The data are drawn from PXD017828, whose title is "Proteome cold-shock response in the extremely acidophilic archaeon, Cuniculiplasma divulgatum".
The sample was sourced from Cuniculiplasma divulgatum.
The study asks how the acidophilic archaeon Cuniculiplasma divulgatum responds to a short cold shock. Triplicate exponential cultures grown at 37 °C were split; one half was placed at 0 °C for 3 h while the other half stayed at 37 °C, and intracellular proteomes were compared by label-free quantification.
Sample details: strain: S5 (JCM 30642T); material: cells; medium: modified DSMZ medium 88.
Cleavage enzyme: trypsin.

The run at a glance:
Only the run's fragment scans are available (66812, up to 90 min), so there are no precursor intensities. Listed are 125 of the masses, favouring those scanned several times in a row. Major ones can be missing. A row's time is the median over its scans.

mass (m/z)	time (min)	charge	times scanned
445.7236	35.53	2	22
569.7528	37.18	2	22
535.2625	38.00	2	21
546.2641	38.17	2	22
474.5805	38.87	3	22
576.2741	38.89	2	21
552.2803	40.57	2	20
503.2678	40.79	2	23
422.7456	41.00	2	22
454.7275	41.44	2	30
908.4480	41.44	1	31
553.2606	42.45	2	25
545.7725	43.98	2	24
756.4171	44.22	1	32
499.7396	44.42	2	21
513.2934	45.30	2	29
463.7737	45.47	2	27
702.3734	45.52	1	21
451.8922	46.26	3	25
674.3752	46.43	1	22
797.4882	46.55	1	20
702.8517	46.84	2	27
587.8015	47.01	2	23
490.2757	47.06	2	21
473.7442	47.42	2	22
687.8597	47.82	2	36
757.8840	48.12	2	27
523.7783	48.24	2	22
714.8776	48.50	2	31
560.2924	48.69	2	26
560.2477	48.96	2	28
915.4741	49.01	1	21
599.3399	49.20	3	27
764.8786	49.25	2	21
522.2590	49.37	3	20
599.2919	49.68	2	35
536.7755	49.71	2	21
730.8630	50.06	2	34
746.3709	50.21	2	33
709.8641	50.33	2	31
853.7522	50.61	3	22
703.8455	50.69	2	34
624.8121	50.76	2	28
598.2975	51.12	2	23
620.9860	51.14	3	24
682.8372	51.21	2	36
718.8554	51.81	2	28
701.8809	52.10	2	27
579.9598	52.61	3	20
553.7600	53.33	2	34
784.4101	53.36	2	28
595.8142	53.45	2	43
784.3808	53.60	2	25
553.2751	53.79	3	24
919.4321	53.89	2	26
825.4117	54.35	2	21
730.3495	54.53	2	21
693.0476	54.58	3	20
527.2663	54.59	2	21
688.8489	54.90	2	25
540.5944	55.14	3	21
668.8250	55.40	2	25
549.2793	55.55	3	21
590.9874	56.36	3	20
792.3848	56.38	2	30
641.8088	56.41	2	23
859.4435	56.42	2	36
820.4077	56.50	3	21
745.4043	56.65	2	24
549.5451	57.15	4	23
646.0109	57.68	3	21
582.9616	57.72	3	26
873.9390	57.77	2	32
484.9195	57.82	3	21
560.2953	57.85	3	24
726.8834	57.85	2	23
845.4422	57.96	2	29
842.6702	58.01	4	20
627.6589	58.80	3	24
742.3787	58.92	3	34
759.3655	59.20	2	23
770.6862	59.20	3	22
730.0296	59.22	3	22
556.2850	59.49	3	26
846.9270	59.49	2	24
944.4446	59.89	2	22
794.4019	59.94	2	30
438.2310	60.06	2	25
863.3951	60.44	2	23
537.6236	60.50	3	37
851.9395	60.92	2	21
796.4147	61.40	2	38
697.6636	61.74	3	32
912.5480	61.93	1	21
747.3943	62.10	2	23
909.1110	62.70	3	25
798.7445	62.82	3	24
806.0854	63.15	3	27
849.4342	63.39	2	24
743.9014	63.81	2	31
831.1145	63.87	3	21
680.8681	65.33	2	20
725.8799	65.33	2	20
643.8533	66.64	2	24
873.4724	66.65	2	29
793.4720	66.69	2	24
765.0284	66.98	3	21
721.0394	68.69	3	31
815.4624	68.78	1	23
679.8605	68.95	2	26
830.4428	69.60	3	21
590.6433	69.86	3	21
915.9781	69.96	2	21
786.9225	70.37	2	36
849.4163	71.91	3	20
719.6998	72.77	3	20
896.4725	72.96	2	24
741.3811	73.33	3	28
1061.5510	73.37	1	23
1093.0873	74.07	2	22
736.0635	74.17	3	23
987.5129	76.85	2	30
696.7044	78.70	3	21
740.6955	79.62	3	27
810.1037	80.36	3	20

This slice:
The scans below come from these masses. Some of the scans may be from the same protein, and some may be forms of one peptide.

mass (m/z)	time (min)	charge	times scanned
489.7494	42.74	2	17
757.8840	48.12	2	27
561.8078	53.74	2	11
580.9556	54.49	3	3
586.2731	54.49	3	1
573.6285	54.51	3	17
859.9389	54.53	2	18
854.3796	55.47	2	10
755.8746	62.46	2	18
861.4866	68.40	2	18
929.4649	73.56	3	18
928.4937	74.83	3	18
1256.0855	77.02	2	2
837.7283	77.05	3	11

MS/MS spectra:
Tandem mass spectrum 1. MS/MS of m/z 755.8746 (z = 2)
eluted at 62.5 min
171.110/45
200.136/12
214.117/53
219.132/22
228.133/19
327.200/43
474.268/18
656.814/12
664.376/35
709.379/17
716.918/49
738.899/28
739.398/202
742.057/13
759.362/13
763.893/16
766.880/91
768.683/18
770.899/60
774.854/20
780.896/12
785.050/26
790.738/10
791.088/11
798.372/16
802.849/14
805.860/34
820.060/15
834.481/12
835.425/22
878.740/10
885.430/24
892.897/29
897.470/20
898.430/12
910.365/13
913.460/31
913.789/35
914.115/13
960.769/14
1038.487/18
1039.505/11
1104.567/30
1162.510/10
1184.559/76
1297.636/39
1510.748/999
What each peak is: 214.117 = b(2), 327.200 = b(3), 474.268 = b(4), 835.425 = y(7), 1184.559 = y(10), 1297.636 = y(11), 1510.748 = p
ID: VNLFDSYPEALDK (0.90)

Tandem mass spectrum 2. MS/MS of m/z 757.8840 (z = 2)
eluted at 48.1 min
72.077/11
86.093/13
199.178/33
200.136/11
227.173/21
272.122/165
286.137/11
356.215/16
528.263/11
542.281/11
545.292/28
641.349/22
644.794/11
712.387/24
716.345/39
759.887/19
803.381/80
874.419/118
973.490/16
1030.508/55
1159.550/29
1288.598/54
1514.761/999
What each peak is: 199.178 = a(2), 227.173 = b(2), 286.137 = internal EGV, 356.215 = b(3), 542.281 = b(5), 641.349 = b(6), 644.794 = y(12)^2+, 712.387 = b(7), 716.345 = y(6), 803.381 = y(7), 874.419 = y(8), 973.490 = y(9), 1030.508 = y(10), 1159.550 = y(11), 1288.598 = y(12), 1514.761 = p
ID: LIEEGVASPDDIEK (0.99)

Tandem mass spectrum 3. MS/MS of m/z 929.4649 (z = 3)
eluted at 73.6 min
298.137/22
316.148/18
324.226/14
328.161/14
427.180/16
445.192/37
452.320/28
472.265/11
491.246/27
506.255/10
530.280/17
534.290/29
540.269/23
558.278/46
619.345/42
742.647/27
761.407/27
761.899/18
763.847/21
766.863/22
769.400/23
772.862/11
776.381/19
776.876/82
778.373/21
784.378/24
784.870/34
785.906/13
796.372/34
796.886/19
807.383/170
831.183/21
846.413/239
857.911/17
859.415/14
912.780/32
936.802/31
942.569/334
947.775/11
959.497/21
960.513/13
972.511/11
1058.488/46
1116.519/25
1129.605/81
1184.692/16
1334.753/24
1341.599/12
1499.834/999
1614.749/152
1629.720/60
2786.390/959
What each peak is: 506.255 = y(5), 763.847 = b(14)-H2O^2+, 772.862 = b(14)^2+, 846.413 = y(8), 857.911 = b(16)^2+, 959.497 = y(9), 1116.519 = b(10), 1129.605 = y(11), 2786.390 = p
ID: VSHSEC[Carbamidomethyl]VIGFPETTIGLLPGWSGSQK (0.90)

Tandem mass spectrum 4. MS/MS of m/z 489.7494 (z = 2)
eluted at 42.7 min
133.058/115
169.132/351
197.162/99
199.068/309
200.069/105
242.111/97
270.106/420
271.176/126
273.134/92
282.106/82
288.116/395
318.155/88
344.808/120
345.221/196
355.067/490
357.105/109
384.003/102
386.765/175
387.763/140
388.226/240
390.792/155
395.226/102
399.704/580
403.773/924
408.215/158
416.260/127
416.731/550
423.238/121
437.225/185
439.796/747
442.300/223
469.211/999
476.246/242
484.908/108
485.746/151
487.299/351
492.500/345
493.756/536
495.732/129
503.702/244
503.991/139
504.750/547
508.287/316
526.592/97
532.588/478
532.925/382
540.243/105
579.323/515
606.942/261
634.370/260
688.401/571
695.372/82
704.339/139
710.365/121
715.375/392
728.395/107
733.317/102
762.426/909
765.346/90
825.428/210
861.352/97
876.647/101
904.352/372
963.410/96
What each peak is: 199.068 = b(2)-H2O, 270.106 = b(3)-H2O, 288.116 = b(3), 388.226 = y(3), 423.238 = y(8)-H2O^2+, 487.299 = y(4), 634.370 = y(5), 762.426 = y(7)
ID: DTAGFVVNR (0.90)

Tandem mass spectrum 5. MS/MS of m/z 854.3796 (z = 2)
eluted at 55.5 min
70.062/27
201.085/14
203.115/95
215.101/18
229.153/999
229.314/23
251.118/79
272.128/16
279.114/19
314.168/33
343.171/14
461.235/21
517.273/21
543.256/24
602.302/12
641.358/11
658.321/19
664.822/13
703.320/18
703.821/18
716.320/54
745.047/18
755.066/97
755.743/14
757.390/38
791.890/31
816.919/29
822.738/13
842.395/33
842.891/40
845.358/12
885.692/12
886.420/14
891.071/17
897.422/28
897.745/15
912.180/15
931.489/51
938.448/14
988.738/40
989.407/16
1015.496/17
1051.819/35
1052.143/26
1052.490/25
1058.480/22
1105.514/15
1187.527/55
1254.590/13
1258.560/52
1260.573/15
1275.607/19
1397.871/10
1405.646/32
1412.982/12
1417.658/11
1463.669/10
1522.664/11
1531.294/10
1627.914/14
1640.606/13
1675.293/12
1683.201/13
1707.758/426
What each peak is: 658.321 = y(5), 757.390 = y(6), 845.358 = p-H2O^2+, 886.420 = y(7), 1258.560 = y(10)-NH3, 1275.607 = y(10), 1707.758 = p
ID: SSEENFQEVYNFSK (0.90)

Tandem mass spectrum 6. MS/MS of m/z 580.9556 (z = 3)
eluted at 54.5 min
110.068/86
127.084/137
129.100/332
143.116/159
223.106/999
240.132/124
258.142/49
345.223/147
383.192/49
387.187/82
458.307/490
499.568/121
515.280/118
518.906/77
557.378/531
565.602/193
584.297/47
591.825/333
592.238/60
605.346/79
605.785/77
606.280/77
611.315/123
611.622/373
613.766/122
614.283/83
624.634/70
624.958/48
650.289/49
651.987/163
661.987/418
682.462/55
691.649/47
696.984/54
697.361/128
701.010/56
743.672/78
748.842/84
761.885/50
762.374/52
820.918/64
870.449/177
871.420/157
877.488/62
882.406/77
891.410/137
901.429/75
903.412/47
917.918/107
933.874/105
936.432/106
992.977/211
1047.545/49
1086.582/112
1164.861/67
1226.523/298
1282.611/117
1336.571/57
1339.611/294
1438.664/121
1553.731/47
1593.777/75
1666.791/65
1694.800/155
What each peak is: 697.361 = y(13)^2+, 761.885 = y(14)^2+, 936.432 = b(9), 1339.611 = b(13), 1593.777 = y(15)
ID: FAEPDAVLATNTSNIR, carrying a sodium ion in place of a proton (+21.982 Da) at an undetermined site (0.35)

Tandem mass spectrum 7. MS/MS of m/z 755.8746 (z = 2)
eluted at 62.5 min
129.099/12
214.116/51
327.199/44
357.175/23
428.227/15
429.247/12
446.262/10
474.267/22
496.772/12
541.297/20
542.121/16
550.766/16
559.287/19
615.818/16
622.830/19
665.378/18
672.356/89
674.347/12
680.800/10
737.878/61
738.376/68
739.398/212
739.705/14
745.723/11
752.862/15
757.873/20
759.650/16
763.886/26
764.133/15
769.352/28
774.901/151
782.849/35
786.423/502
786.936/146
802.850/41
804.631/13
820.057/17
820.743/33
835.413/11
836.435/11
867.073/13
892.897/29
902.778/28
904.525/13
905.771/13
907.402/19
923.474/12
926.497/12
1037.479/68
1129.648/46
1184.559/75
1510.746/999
Same precursor as scan 1 and at about the same time. Shared peaks include that scan's b(2), b(3), b(4), y(7) and y(10).
What each peak is: 214.116 = b(2), 327.199 = b(3), 446.262 = y(4), 474.267 = b(4), 672.356 = y(6), 835.413 = y(7), 1037.479 = y(9), 1184.559 = y(10), 1510.746 = p
ID: VNLFDSYPEALDK (0.90)

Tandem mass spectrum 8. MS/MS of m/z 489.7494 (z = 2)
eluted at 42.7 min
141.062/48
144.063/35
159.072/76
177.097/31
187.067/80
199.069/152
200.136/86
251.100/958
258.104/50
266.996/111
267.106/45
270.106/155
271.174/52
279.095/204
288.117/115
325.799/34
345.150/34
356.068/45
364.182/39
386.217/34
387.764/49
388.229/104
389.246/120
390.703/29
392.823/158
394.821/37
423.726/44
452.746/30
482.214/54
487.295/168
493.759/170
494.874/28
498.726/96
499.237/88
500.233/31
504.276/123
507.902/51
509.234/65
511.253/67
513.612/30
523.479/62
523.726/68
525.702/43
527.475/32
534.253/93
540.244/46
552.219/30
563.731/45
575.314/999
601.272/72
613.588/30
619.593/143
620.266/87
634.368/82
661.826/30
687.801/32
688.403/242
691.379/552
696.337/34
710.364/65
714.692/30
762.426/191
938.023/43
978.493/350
The same precursor as scan 4 and at about the same time. The peaks in common include that scan's b(3), y(3), y(4), y(5) and y(7).
What each peak is: 199.069 = b(2)-H2O, 270.106 = b(3)-H2O, 288.117 = b(3), 388.229 = y(3), 423.726 = y(8)-NH3^2+, 487.295 = y(4), 634.368 = y(5), 691.379 = y(6), 762.426 = y(7), 978.493 = p
ID: DTAGFVVNR (0.90)

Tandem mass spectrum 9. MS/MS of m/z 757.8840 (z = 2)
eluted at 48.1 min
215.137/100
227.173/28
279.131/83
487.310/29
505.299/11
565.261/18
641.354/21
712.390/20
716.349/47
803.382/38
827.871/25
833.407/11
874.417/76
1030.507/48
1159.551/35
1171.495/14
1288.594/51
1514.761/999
The same precursor as scan 2 and at about the same time. The peaks in common include that scan's b(6), b(7), y(6), y(7), y(8), y(10), y(11) and y(12).
What each peak is: 641.354 = b(6), 712.390 = b(7), 716.349 = y(6), 803.382 = y(7), 874.417 = y(8), 1030.507 = y(10), 1159.551 = y(11), 1288.594 = y(12), 1514.761 = p
ID: LIEEGVASPDDIEK (0.90)

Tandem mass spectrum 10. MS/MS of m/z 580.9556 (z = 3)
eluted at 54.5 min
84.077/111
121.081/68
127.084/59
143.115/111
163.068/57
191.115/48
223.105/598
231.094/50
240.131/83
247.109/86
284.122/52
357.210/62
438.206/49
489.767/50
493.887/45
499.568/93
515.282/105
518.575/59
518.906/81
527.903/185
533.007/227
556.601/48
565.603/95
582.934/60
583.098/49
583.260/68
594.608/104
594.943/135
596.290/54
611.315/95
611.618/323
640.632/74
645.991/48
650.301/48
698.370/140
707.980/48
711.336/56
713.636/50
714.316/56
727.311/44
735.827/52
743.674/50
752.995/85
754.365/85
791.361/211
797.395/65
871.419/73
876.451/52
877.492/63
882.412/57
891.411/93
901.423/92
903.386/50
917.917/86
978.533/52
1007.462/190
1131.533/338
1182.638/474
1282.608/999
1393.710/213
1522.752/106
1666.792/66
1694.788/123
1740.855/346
What each peak is: 191.115 = a(2), 797.395 = y(15)^2+, 876.451 = y(8), 1393.710 = y(13), 1522.752 = y(14), 1740.855 = p
ID: FAEPDAVLATNTSNIR with a sodium ion in place of a proton (+21.982 Da); the site is not settled (0.40)

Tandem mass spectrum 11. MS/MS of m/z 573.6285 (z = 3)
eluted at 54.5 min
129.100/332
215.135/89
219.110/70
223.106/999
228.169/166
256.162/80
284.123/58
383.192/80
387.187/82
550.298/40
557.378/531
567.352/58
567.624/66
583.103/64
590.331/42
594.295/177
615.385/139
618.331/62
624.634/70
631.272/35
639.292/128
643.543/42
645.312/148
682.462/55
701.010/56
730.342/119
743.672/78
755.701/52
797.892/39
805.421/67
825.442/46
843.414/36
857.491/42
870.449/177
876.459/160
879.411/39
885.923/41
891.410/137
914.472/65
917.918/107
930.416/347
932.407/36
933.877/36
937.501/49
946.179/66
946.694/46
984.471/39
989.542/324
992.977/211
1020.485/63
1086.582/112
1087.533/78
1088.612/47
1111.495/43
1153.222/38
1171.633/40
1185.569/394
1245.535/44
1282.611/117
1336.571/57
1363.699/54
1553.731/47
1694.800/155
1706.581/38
What each peak is: 219.110 = b(2), 567.624 = p-H2O^3+, 590.331 = y(5), 631.272 = b(6), 730.342 = b(7), 805.421 = y(7), 843.414 = b(8), 876.459 = y(8), 914.472 = b(9), 989.542 = y(9), 1088.612 = y(10)
ID: FAEPDAVLATNTSNIR (0.90)

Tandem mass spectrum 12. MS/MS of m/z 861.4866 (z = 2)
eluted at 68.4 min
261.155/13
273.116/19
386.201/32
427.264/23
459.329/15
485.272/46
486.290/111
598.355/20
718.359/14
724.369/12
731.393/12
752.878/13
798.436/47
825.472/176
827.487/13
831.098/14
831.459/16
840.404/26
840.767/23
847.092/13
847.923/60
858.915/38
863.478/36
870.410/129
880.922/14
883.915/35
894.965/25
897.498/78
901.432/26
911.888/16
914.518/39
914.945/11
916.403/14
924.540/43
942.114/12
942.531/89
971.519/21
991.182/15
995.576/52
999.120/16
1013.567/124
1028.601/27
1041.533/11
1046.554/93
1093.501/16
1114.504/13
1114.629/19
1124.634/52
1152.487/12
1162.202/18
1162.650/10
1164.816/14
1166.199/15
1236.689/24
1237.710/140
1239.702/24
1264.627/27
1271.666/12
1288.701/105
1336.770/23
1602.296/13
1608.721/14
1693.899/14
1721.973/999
What each peak is: 273.116 = b(3), 386.201 = b(4), 485.272 = b(5), 486.290 = y(4), 598.355 = b(6), 798.436 = b(8), 825.472 = y(7), 897.498 = b(9), 924.540 = y(8), 995.576 = y(9), 1124.634 = y(10), 1236.689 = b(12), 1237.710 = y(11), 1336.770 = y(12), 1721.973 = p
ID: GSQLVIEAVPEIPELK (0.99)

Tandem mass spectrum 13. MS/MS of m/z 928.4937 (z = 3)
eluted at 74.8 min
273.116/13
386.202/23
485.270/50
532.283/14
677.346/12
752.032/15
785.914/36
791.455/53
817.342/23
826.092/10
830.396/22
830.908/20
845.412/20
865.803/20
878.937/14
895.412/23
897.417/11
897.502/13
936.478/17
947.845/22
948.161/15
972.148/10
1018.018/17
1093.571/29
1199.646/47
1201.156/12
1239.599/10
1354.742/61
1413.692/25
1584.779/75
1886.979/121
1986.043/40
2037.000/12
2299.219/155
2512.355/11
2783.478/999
Against scan 12, this peptide measures about 1061.50 Da heavier. Shared peaks include scan 12's b(3), b(4), b(5) and b(9). Shifted by that mass: that scan's y(7) to 1886.979 (y(16) here), y(8) to 1986.043 (y(17) here), y(11) to 2299.219 (y(20) here).
What each peak is: 273.116 = b(3), 386.202 = b(4), 485.270 = b(5), 897.502 = b(9), 1093.571 = y(19)^2+, 1199.646 = y(21)^2+, 1354.742 = y(24)-H2O^2+, 1886.979 = y(16), 1986.043 = y(17), 2299.219 = y(20), 2783.478 = p
ID: GSQLVIEAVPEIPELKEEVFNSVEK (0.90)

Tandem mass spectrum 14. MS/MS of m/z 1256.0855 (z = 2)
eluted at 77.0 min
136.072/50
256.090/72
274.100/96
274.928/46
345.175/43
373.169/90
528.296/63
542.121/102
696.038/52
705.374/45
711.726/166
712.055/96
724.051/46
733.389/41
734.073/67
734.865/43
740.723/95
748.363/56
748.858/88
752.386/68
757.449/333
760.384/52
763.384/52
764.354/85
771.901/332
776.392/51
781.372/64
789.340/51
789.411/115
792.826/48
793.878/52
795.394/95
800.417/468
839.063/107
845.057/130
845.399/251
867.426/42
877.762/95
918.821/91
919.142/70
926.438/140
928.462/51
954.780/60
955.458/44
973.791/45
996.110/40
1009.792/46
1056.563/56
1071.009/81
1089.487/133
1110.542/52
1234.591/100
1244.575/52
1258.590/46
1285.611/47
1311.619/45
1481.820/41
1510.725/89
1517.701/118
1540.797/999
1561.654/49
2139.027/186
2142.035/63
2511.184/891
What each peak is: 256.090 = b(3)-H2O, 274.100 = b(3), 345.175 = a(4), 373.169 = b(4), 793.878 = y(14)^2+, 795.394 = y(7), 926.438 = y(8), 928.462 = y(17)^2+, 1110.542 = y(10), 2139.027 = y(20)
ID: GSEVPADVGLEMESIAMGNLYNSK (0.90)

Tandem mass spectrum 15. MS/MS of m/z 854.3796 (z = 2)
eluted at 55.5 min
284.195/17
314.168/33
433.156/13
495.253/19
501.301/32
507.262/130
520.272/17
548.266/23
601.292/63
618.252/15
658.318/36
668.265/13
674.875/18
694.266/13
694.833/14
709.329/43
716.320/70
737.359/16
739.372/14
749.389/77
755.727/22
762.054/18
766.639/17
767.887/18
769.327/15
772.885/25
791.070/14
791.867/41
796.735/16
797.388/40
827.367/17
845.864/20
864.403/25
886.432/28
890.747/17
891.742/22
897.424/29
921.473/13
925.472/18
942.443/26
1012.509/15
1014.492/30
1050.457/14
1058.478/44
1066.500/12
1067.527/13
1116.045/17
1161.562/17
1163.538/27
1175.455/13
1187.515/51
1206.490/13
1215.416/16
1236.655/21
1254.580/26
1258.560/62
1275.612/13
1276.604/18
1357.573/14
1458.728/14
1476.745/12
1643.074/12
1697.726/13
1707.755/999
The same precursor as scan 5 and at about the same time. The peaks in common include scan 5's y(5), y(7) and y(10).
What each peak is: 433.156 = b(4), 495.253 = y(4), 658.318 = y(5), 694.266 = b(6), 739.372 = y(6)-H2O, 845.864 = p-NH3^2+, 886.432 = y(7), 1014.492 = y(8), 1050.457 = b(9), 1161.562 = y(9), 1258.560 = y(10)-NH3, 1275.612 = y(10), 1276.604 = y(10) M+1, 1707.755 = p
ID: SSEENFQEVYNFSK (0.90)

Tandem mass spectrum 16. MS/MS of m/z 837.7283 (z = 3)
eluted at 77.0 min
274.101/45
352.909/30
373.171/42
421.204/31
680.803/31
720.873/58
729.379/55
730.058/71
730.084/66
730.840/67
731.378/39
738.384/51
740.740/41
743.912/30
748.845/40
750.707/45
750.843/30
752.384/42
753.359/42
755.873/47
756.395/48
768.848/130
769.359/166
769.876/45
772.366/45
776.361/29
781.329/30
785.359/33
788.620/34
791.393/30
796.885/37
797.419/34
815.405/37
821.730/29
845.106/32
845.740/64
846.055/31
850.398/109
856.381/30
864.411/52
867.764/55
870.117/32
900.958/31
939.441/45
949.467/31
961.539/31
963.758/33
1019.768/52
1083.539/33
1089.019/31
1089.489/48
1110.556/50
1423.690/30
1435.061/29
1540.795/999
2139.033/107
Same neutral mass as scan 14, at another charge and at about the same time. Shared peaks include that scan's b(3), b(4), y(10) and y(20).
What each peak is: 274.101 = b(3), 373.171 = b(4), 738.384 = y(6), 785.359 = y(14)-NH3^2+, 850.398 = y(15)^2+, 1110.556 = y(10), 2139.033 = y(20)
ID: GSEVPADVGLEMESIAMGNLYNSK (0.60)

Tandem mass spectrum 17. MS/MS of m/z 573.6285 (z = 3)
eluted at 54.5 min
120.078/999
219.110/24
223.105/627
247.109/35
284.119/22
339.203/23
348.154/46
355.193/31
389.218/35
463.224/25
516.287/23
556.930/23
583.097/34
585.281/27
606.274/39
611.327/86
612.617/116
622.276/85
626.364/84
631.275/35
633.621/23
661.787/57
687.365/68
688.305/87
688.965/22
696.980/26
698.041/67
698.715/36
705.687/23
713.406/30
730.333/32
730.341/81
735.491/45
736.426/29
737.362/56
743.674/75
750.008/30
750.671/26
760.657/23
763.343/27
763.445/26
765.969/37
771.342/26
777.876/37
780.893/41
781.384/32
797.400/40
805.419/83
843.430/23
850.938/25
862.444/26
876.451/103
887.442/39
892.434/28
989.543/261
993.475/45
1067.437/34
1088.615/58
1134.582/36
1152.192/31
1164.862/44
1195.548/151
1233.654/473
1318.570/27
Same precursor as scan 11 and at about the same time. Shared peaks include scan 11's b(2), b(6), b(7), b(8), y(7), y(8), y(9) and y(10).
What each peak is: 219.110 = b(2), 348.154 = b(3), 631.275 = b(6), 730.341 = b(7), 805.419 = y(7), 843.430 = b(8), 876.451 = y(8), 989.543 = y(9), 1088.615 = y(10)
ID: FAEPDAVLATNTSNIR (0.90)

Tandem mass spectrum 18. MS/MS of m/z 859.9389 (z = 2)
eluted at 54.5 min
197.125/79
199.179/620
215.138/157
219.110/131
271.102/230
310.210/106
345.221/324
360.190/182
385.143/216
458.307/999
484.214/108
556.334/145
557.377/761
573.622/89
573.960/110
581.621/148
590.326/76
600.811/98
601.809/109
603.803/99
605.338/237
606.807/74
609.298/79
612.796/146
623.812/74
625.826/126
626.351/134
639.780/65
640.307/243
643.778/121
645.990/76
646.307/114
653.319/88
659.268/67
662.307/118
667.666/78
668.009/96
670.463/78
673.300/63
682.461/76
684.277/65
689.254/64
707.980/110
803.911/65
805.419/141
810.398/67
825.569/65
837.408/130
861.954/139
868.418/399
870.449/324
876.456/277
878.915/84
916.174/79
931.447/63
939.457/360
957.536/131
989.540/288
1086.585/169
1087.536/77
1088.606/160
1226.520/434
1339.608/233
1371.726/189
The same neutral mass as scan 11, in a different charge state and at about the same time. The peaks in common include scan 11's y(5), y(7), y(8), y(9) and y(10).
What each peak is: 590.326 = y(5), 805.419 = y(7), 876.456 = y(8), 989.540 = y(9), 1088.606 = y(10), 1371.726 = y(13)
ID: FAEPDAVLATNTSNIR (0.90)

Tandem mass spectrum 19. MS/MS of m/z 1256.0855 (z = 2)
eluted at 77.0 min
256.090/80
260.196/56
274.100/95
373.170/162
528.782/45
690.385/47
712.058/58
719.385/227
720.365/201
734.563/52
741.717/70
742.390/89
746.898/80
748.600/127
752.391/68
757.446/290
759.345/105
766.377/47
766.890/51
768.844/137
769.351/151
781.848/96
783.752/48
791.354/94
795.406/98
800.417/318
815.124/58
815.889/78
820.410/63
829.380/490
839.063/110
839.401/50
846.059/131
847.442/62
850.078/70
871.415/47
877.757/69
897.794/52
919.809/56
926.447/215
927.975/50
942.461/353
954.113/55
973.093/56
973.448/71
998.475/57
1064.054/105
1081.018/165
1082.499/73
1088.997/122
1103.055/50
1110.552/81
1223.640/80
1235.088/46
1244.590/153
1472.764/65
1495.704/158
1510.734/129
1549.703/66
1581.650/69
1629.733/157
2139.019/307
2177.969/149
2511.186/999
The same precursor as scan 14 and at about the same time. Shared peaks include that scan's b(3), b(4), y(7), y(8), y(10) and y(20).
What each peak is: 256.090 = b(3)-H2O, 274.100 = b(3), 373.170 = b(4), 720.365 = y(6)-H2O, 795.406 = y(7), 926.447 = y(8), 1110.552 = y(10), 2139.019 = y(20), 2511.186 = p
ID: GSEVPADVGLEMESIAMGNLYNSK (0.60)

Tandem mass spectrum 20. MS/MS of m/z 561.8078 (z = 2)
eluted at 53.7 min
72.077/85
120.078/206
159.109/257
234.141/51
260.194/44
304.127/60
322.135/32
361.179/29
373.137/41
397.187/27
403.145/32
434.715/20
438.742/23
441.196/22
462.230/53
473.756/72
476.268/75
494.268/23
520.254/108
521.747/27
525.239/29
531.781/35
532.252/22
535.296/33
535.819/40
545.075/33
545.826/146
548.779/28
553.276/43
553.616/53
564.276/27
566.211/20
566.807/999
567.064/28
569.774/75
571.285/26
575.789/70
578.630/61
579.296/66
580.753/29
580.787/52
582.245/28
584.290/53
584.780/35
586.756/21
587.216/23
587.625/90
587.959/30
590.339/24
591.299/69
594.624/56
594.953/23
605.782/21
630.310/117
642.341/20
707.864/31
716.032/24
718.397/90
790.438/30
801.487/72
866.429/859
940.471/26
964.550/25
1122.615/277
What each peak is: 304.127 = b(3)-H2O, 322.135 = b(3), 361.179 = y(3), 462.230 = y(4), 801.487 = y(7), 964.550 = y(8), 1122.615 = p
ID: ASYLILTGER (0.90)

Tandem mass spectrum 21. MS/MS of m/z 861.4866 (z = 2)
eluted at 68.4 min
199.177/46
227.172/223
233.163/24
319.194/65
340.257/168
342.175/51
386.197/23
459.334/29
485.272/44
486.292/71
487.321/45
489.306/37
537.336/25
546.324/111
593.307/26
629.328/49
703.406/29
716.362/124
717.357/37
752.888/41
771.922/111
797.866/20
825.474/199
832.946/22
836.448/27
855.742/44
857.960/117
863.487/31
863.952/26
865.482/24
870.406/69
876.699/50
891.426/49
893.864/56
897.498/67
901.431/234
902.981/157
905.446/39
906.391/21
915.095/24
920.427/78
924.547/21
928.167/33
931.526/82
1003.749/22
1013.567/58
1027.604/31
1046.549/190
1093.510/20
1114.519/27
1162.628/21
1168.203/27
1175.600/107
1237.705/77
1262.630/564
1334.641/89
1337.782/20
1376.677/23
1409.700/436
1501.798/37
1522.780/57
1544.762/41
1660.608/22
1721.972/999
Same precursor as scan 12 and at about the same time. Shared peaks include that scan's b(4), b(5), b(9), y(4), y(7), y(8) and y(11).
What each peak is: 386.197 = b(4), 485.272 = b(5), 486.292 = y(4), 825.474 = y(7), 897.498 = b(9), 924.547 = y(8), 1237.705 = y(11), 1721.972 = p
ID: GSQLVIEAVPEIPELK (0.90)

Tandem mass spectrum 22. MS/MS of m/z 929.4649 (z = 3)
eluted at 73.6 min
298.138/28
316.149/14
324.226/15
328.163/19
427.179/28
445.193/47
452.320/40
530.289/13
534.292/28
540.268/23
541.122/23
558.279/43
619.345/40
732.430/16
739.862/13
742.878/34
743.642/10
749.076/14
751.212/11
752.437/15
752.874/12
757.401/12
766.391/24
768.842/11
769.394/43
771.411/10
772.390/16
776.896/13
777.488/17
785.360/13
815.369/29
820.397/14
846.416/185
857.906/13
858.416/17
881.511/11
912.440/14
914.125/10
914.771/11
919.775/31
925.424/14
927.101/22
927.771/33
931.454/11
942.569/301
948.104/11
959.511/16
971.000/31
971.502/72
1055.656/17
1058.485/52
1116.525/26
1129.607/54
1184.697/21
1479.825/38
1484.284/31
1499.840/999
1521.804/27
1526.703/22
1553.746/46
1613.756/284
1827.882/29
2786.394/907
Same precursor as scan 3 and at about the same time. The peaks in common include that scan's b(10), b(16)^2+, y(8), y(9) and y(11).
What each peak is: 820.397 = b(15)-H2O^2+, 846.416 = y(8), 857.906 = b(16)^2+, 858.416 = b(16)^2+ M+1, 912.440 = b(8), 959.511 = y(9), 971.000 = b(18)^2+, 971.502 = b(18)^2+ M+1, 1116.525 = b(10), 1129.607 = y(11), 1526.703 = b(14)-H2O, 1827.882 = b(17), 2786.394 = p
ID: VSHSEC[Carbamidomethyl]VIGFPETTIGLLPGWSGSQK (0.60)

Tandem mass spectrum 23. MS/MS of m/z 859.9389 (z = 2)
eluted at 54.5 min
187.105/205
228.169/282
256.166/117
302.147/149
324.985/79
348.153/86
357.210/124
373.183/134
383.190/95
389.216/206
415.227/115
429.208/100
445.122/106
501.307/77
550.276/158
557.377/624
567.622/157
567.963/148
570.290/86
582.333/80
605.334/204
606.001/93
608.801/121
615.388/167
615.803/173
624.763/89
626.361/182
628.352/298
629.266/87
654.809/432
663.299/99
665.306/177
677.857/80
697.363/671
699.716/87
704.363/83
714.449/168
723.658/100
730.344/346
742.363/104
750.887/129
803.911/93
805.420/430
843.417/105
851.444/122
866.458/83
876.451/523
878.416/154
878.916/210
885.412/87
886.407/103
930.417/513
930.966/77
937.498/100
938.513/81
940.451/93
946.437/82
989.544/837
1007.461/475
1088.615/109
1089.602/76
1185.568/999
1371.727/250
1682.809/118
Same precursor as scan 18 and at about the same time. Shared peaks include scan 18's y(7), y(8), y(9), y(10) and y(13).
What each peak is: 348.153 = b(3), 677.857 = y(13)-NH3^2+, 704.363 = y(6), 730.344 = b(7), 742.363 = y(14)-NH3^2+, 750.887 = y(14)^2+, 805.420 = y(7), 843.417 = b(8), 876.451 = y(8), 989.544 = y(9), 1088.615 = y(10), 1371.727 = y(13)
ID: FAEPDAVLATNTSNIR (0.90)

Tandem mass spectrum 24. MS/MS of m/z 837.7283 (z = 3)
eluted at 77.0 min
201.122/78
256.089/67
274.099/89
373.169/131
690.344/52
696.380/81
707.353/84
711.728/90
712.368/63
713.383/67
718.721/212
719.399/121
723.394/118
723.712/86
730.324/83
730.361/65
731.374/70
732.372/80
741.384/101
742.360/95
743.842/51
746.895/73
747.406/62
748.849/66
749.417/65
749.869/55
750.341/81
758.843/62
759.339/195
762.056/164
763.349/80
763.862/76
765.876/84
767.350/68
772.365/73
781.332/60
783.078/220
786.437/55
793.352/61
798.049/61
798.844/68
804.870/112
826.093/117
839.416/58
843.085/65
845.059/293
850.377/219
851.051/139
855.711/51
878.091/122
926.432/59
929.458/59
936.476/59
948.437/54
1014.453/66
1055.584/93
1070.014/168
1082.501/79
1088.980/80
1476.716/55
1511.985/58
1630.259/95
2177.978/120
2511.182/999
Same neutral mass as scan 14, at another charge and at about the same time. The peaks in common include that scan's b(3), b(4) and y(8).
What each peak is: 256.089 = b(3)-H2O, 274.099 = b(3), 373.169 = b(4), 926.432 = y(8), 1070.014 = y(20)^2+, 2511.182 = p
ID: GSEVPADVGLEMESIAMGNLYNSK (0.60)

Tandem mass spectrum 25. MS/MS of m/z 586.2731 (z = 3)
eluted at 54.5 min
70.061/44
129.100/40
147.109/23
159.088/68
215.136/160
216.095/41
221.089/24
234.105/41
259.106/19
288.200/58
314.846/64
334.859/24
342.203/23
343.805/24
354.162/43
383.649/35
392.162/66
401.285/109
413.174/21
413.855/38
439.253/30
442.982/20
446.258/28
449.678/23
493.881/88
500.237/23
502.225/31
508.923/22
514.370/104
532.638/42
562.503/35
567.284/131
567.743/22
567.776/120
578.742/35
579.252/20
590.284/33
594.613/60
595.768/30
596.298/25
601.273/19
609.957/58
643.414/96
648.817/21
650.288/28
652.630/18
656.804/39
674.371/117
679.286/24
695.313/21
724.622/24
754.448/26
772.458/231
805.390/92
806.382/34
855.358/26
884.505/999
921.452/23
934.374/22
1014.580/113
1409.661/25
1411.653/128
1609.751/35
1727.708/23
What each peak is: -
ID: no reliable match

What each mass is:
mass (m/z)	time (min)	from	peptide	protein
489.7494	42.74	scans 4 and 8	DTAGFVVNR	3-hydroxyacyl-CoA dehydrogenase (A0A1N5SFC5)
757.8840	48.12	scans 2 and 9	LIEEGVASPDDIEK	3-hydroxyacyl-CoA dehydrogenase (A0A1N5SFC5)
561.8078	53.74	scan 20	ASYLILTGER	3-hydroxyacyl-CoA dehydrogenase (A0A1N5SFC5)
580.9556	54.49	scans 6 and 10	FAEPDAVLATNTSNIR, carrying a sodium ion in place of a proton (+21.982 Da) at an undetermined site (only a guess)	3-hydroxyacyl-CoA dehydrogenase (A0A1N5SFC5), if the peptide is right
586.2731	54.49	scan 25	no label	-
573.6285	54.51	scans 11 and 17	FAEPDAVLATNTSNIR	3-hydroxyacyl-CoA dehydrogenase (A0A1N5SFC5)
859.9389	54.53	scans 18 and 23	FAEPDAVLATNTSNIR	3-hydroxyacyl-CoA dehydrogenase (A0A1N5SFC5)
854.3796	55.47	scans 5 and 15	SSEENFQEVYNFSK	3-hydroxyacyl-CoA dehydrogenase (A0A1N5SFC5)
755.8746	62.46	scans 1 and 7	VNLFDSYPEALDK	3-hydroxyacyl-CoA dehydrogenase (A0A1N5SFC5)
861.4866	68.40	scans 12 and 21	GSQLVIEAVPEIPELK	3-hydroxyacyl-CoA dehydrogenase (A0A1N5SFC5)
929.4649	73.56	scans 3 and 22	VSHSEC[Carbamidomethyl]VIGFPETTIGLLPGWSGSQK	3-hydroxyacyl-CoA dehydrogenase (A0A1N5SFC5)
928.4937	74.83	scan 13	GSQLVIEAVPEIPELKEEVFNSVEK	3-hydroxyacyl-CoA dehydrogenase (A0A1N5SFC5)
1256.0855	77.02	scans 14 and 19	GSEVPADVGLEMESIAMGNLYNSK	3-hydroxyacyl-CoA dehydrogenase (A0A1N5SFC5)
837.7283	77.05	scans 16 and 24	GSEVPADVGLEMESIAMGNLYNSK (uncertain)	3-hydroxyacyl-CoA dehydrogenase (A0A1N5SFC5), if the peptide is right

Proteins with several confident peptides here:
- Scans 1, 2, 3, 4, 5, 7, 8, 9, 11, 12, 13, 14, 15, 17, 18, 20, 21 and 23: 10 peptides of 3-hydroxyacyl-CoA dehydrogenase (CPM_0172, A0A1N5SFC5). These scans cover residues 29-41, 83-123, 160-173, 185-193, 314-327, 517-542, 552-561 and 612-635 of its 655 residues. Scans 6, 10, 16, 19, 22 and 24 may belong here too.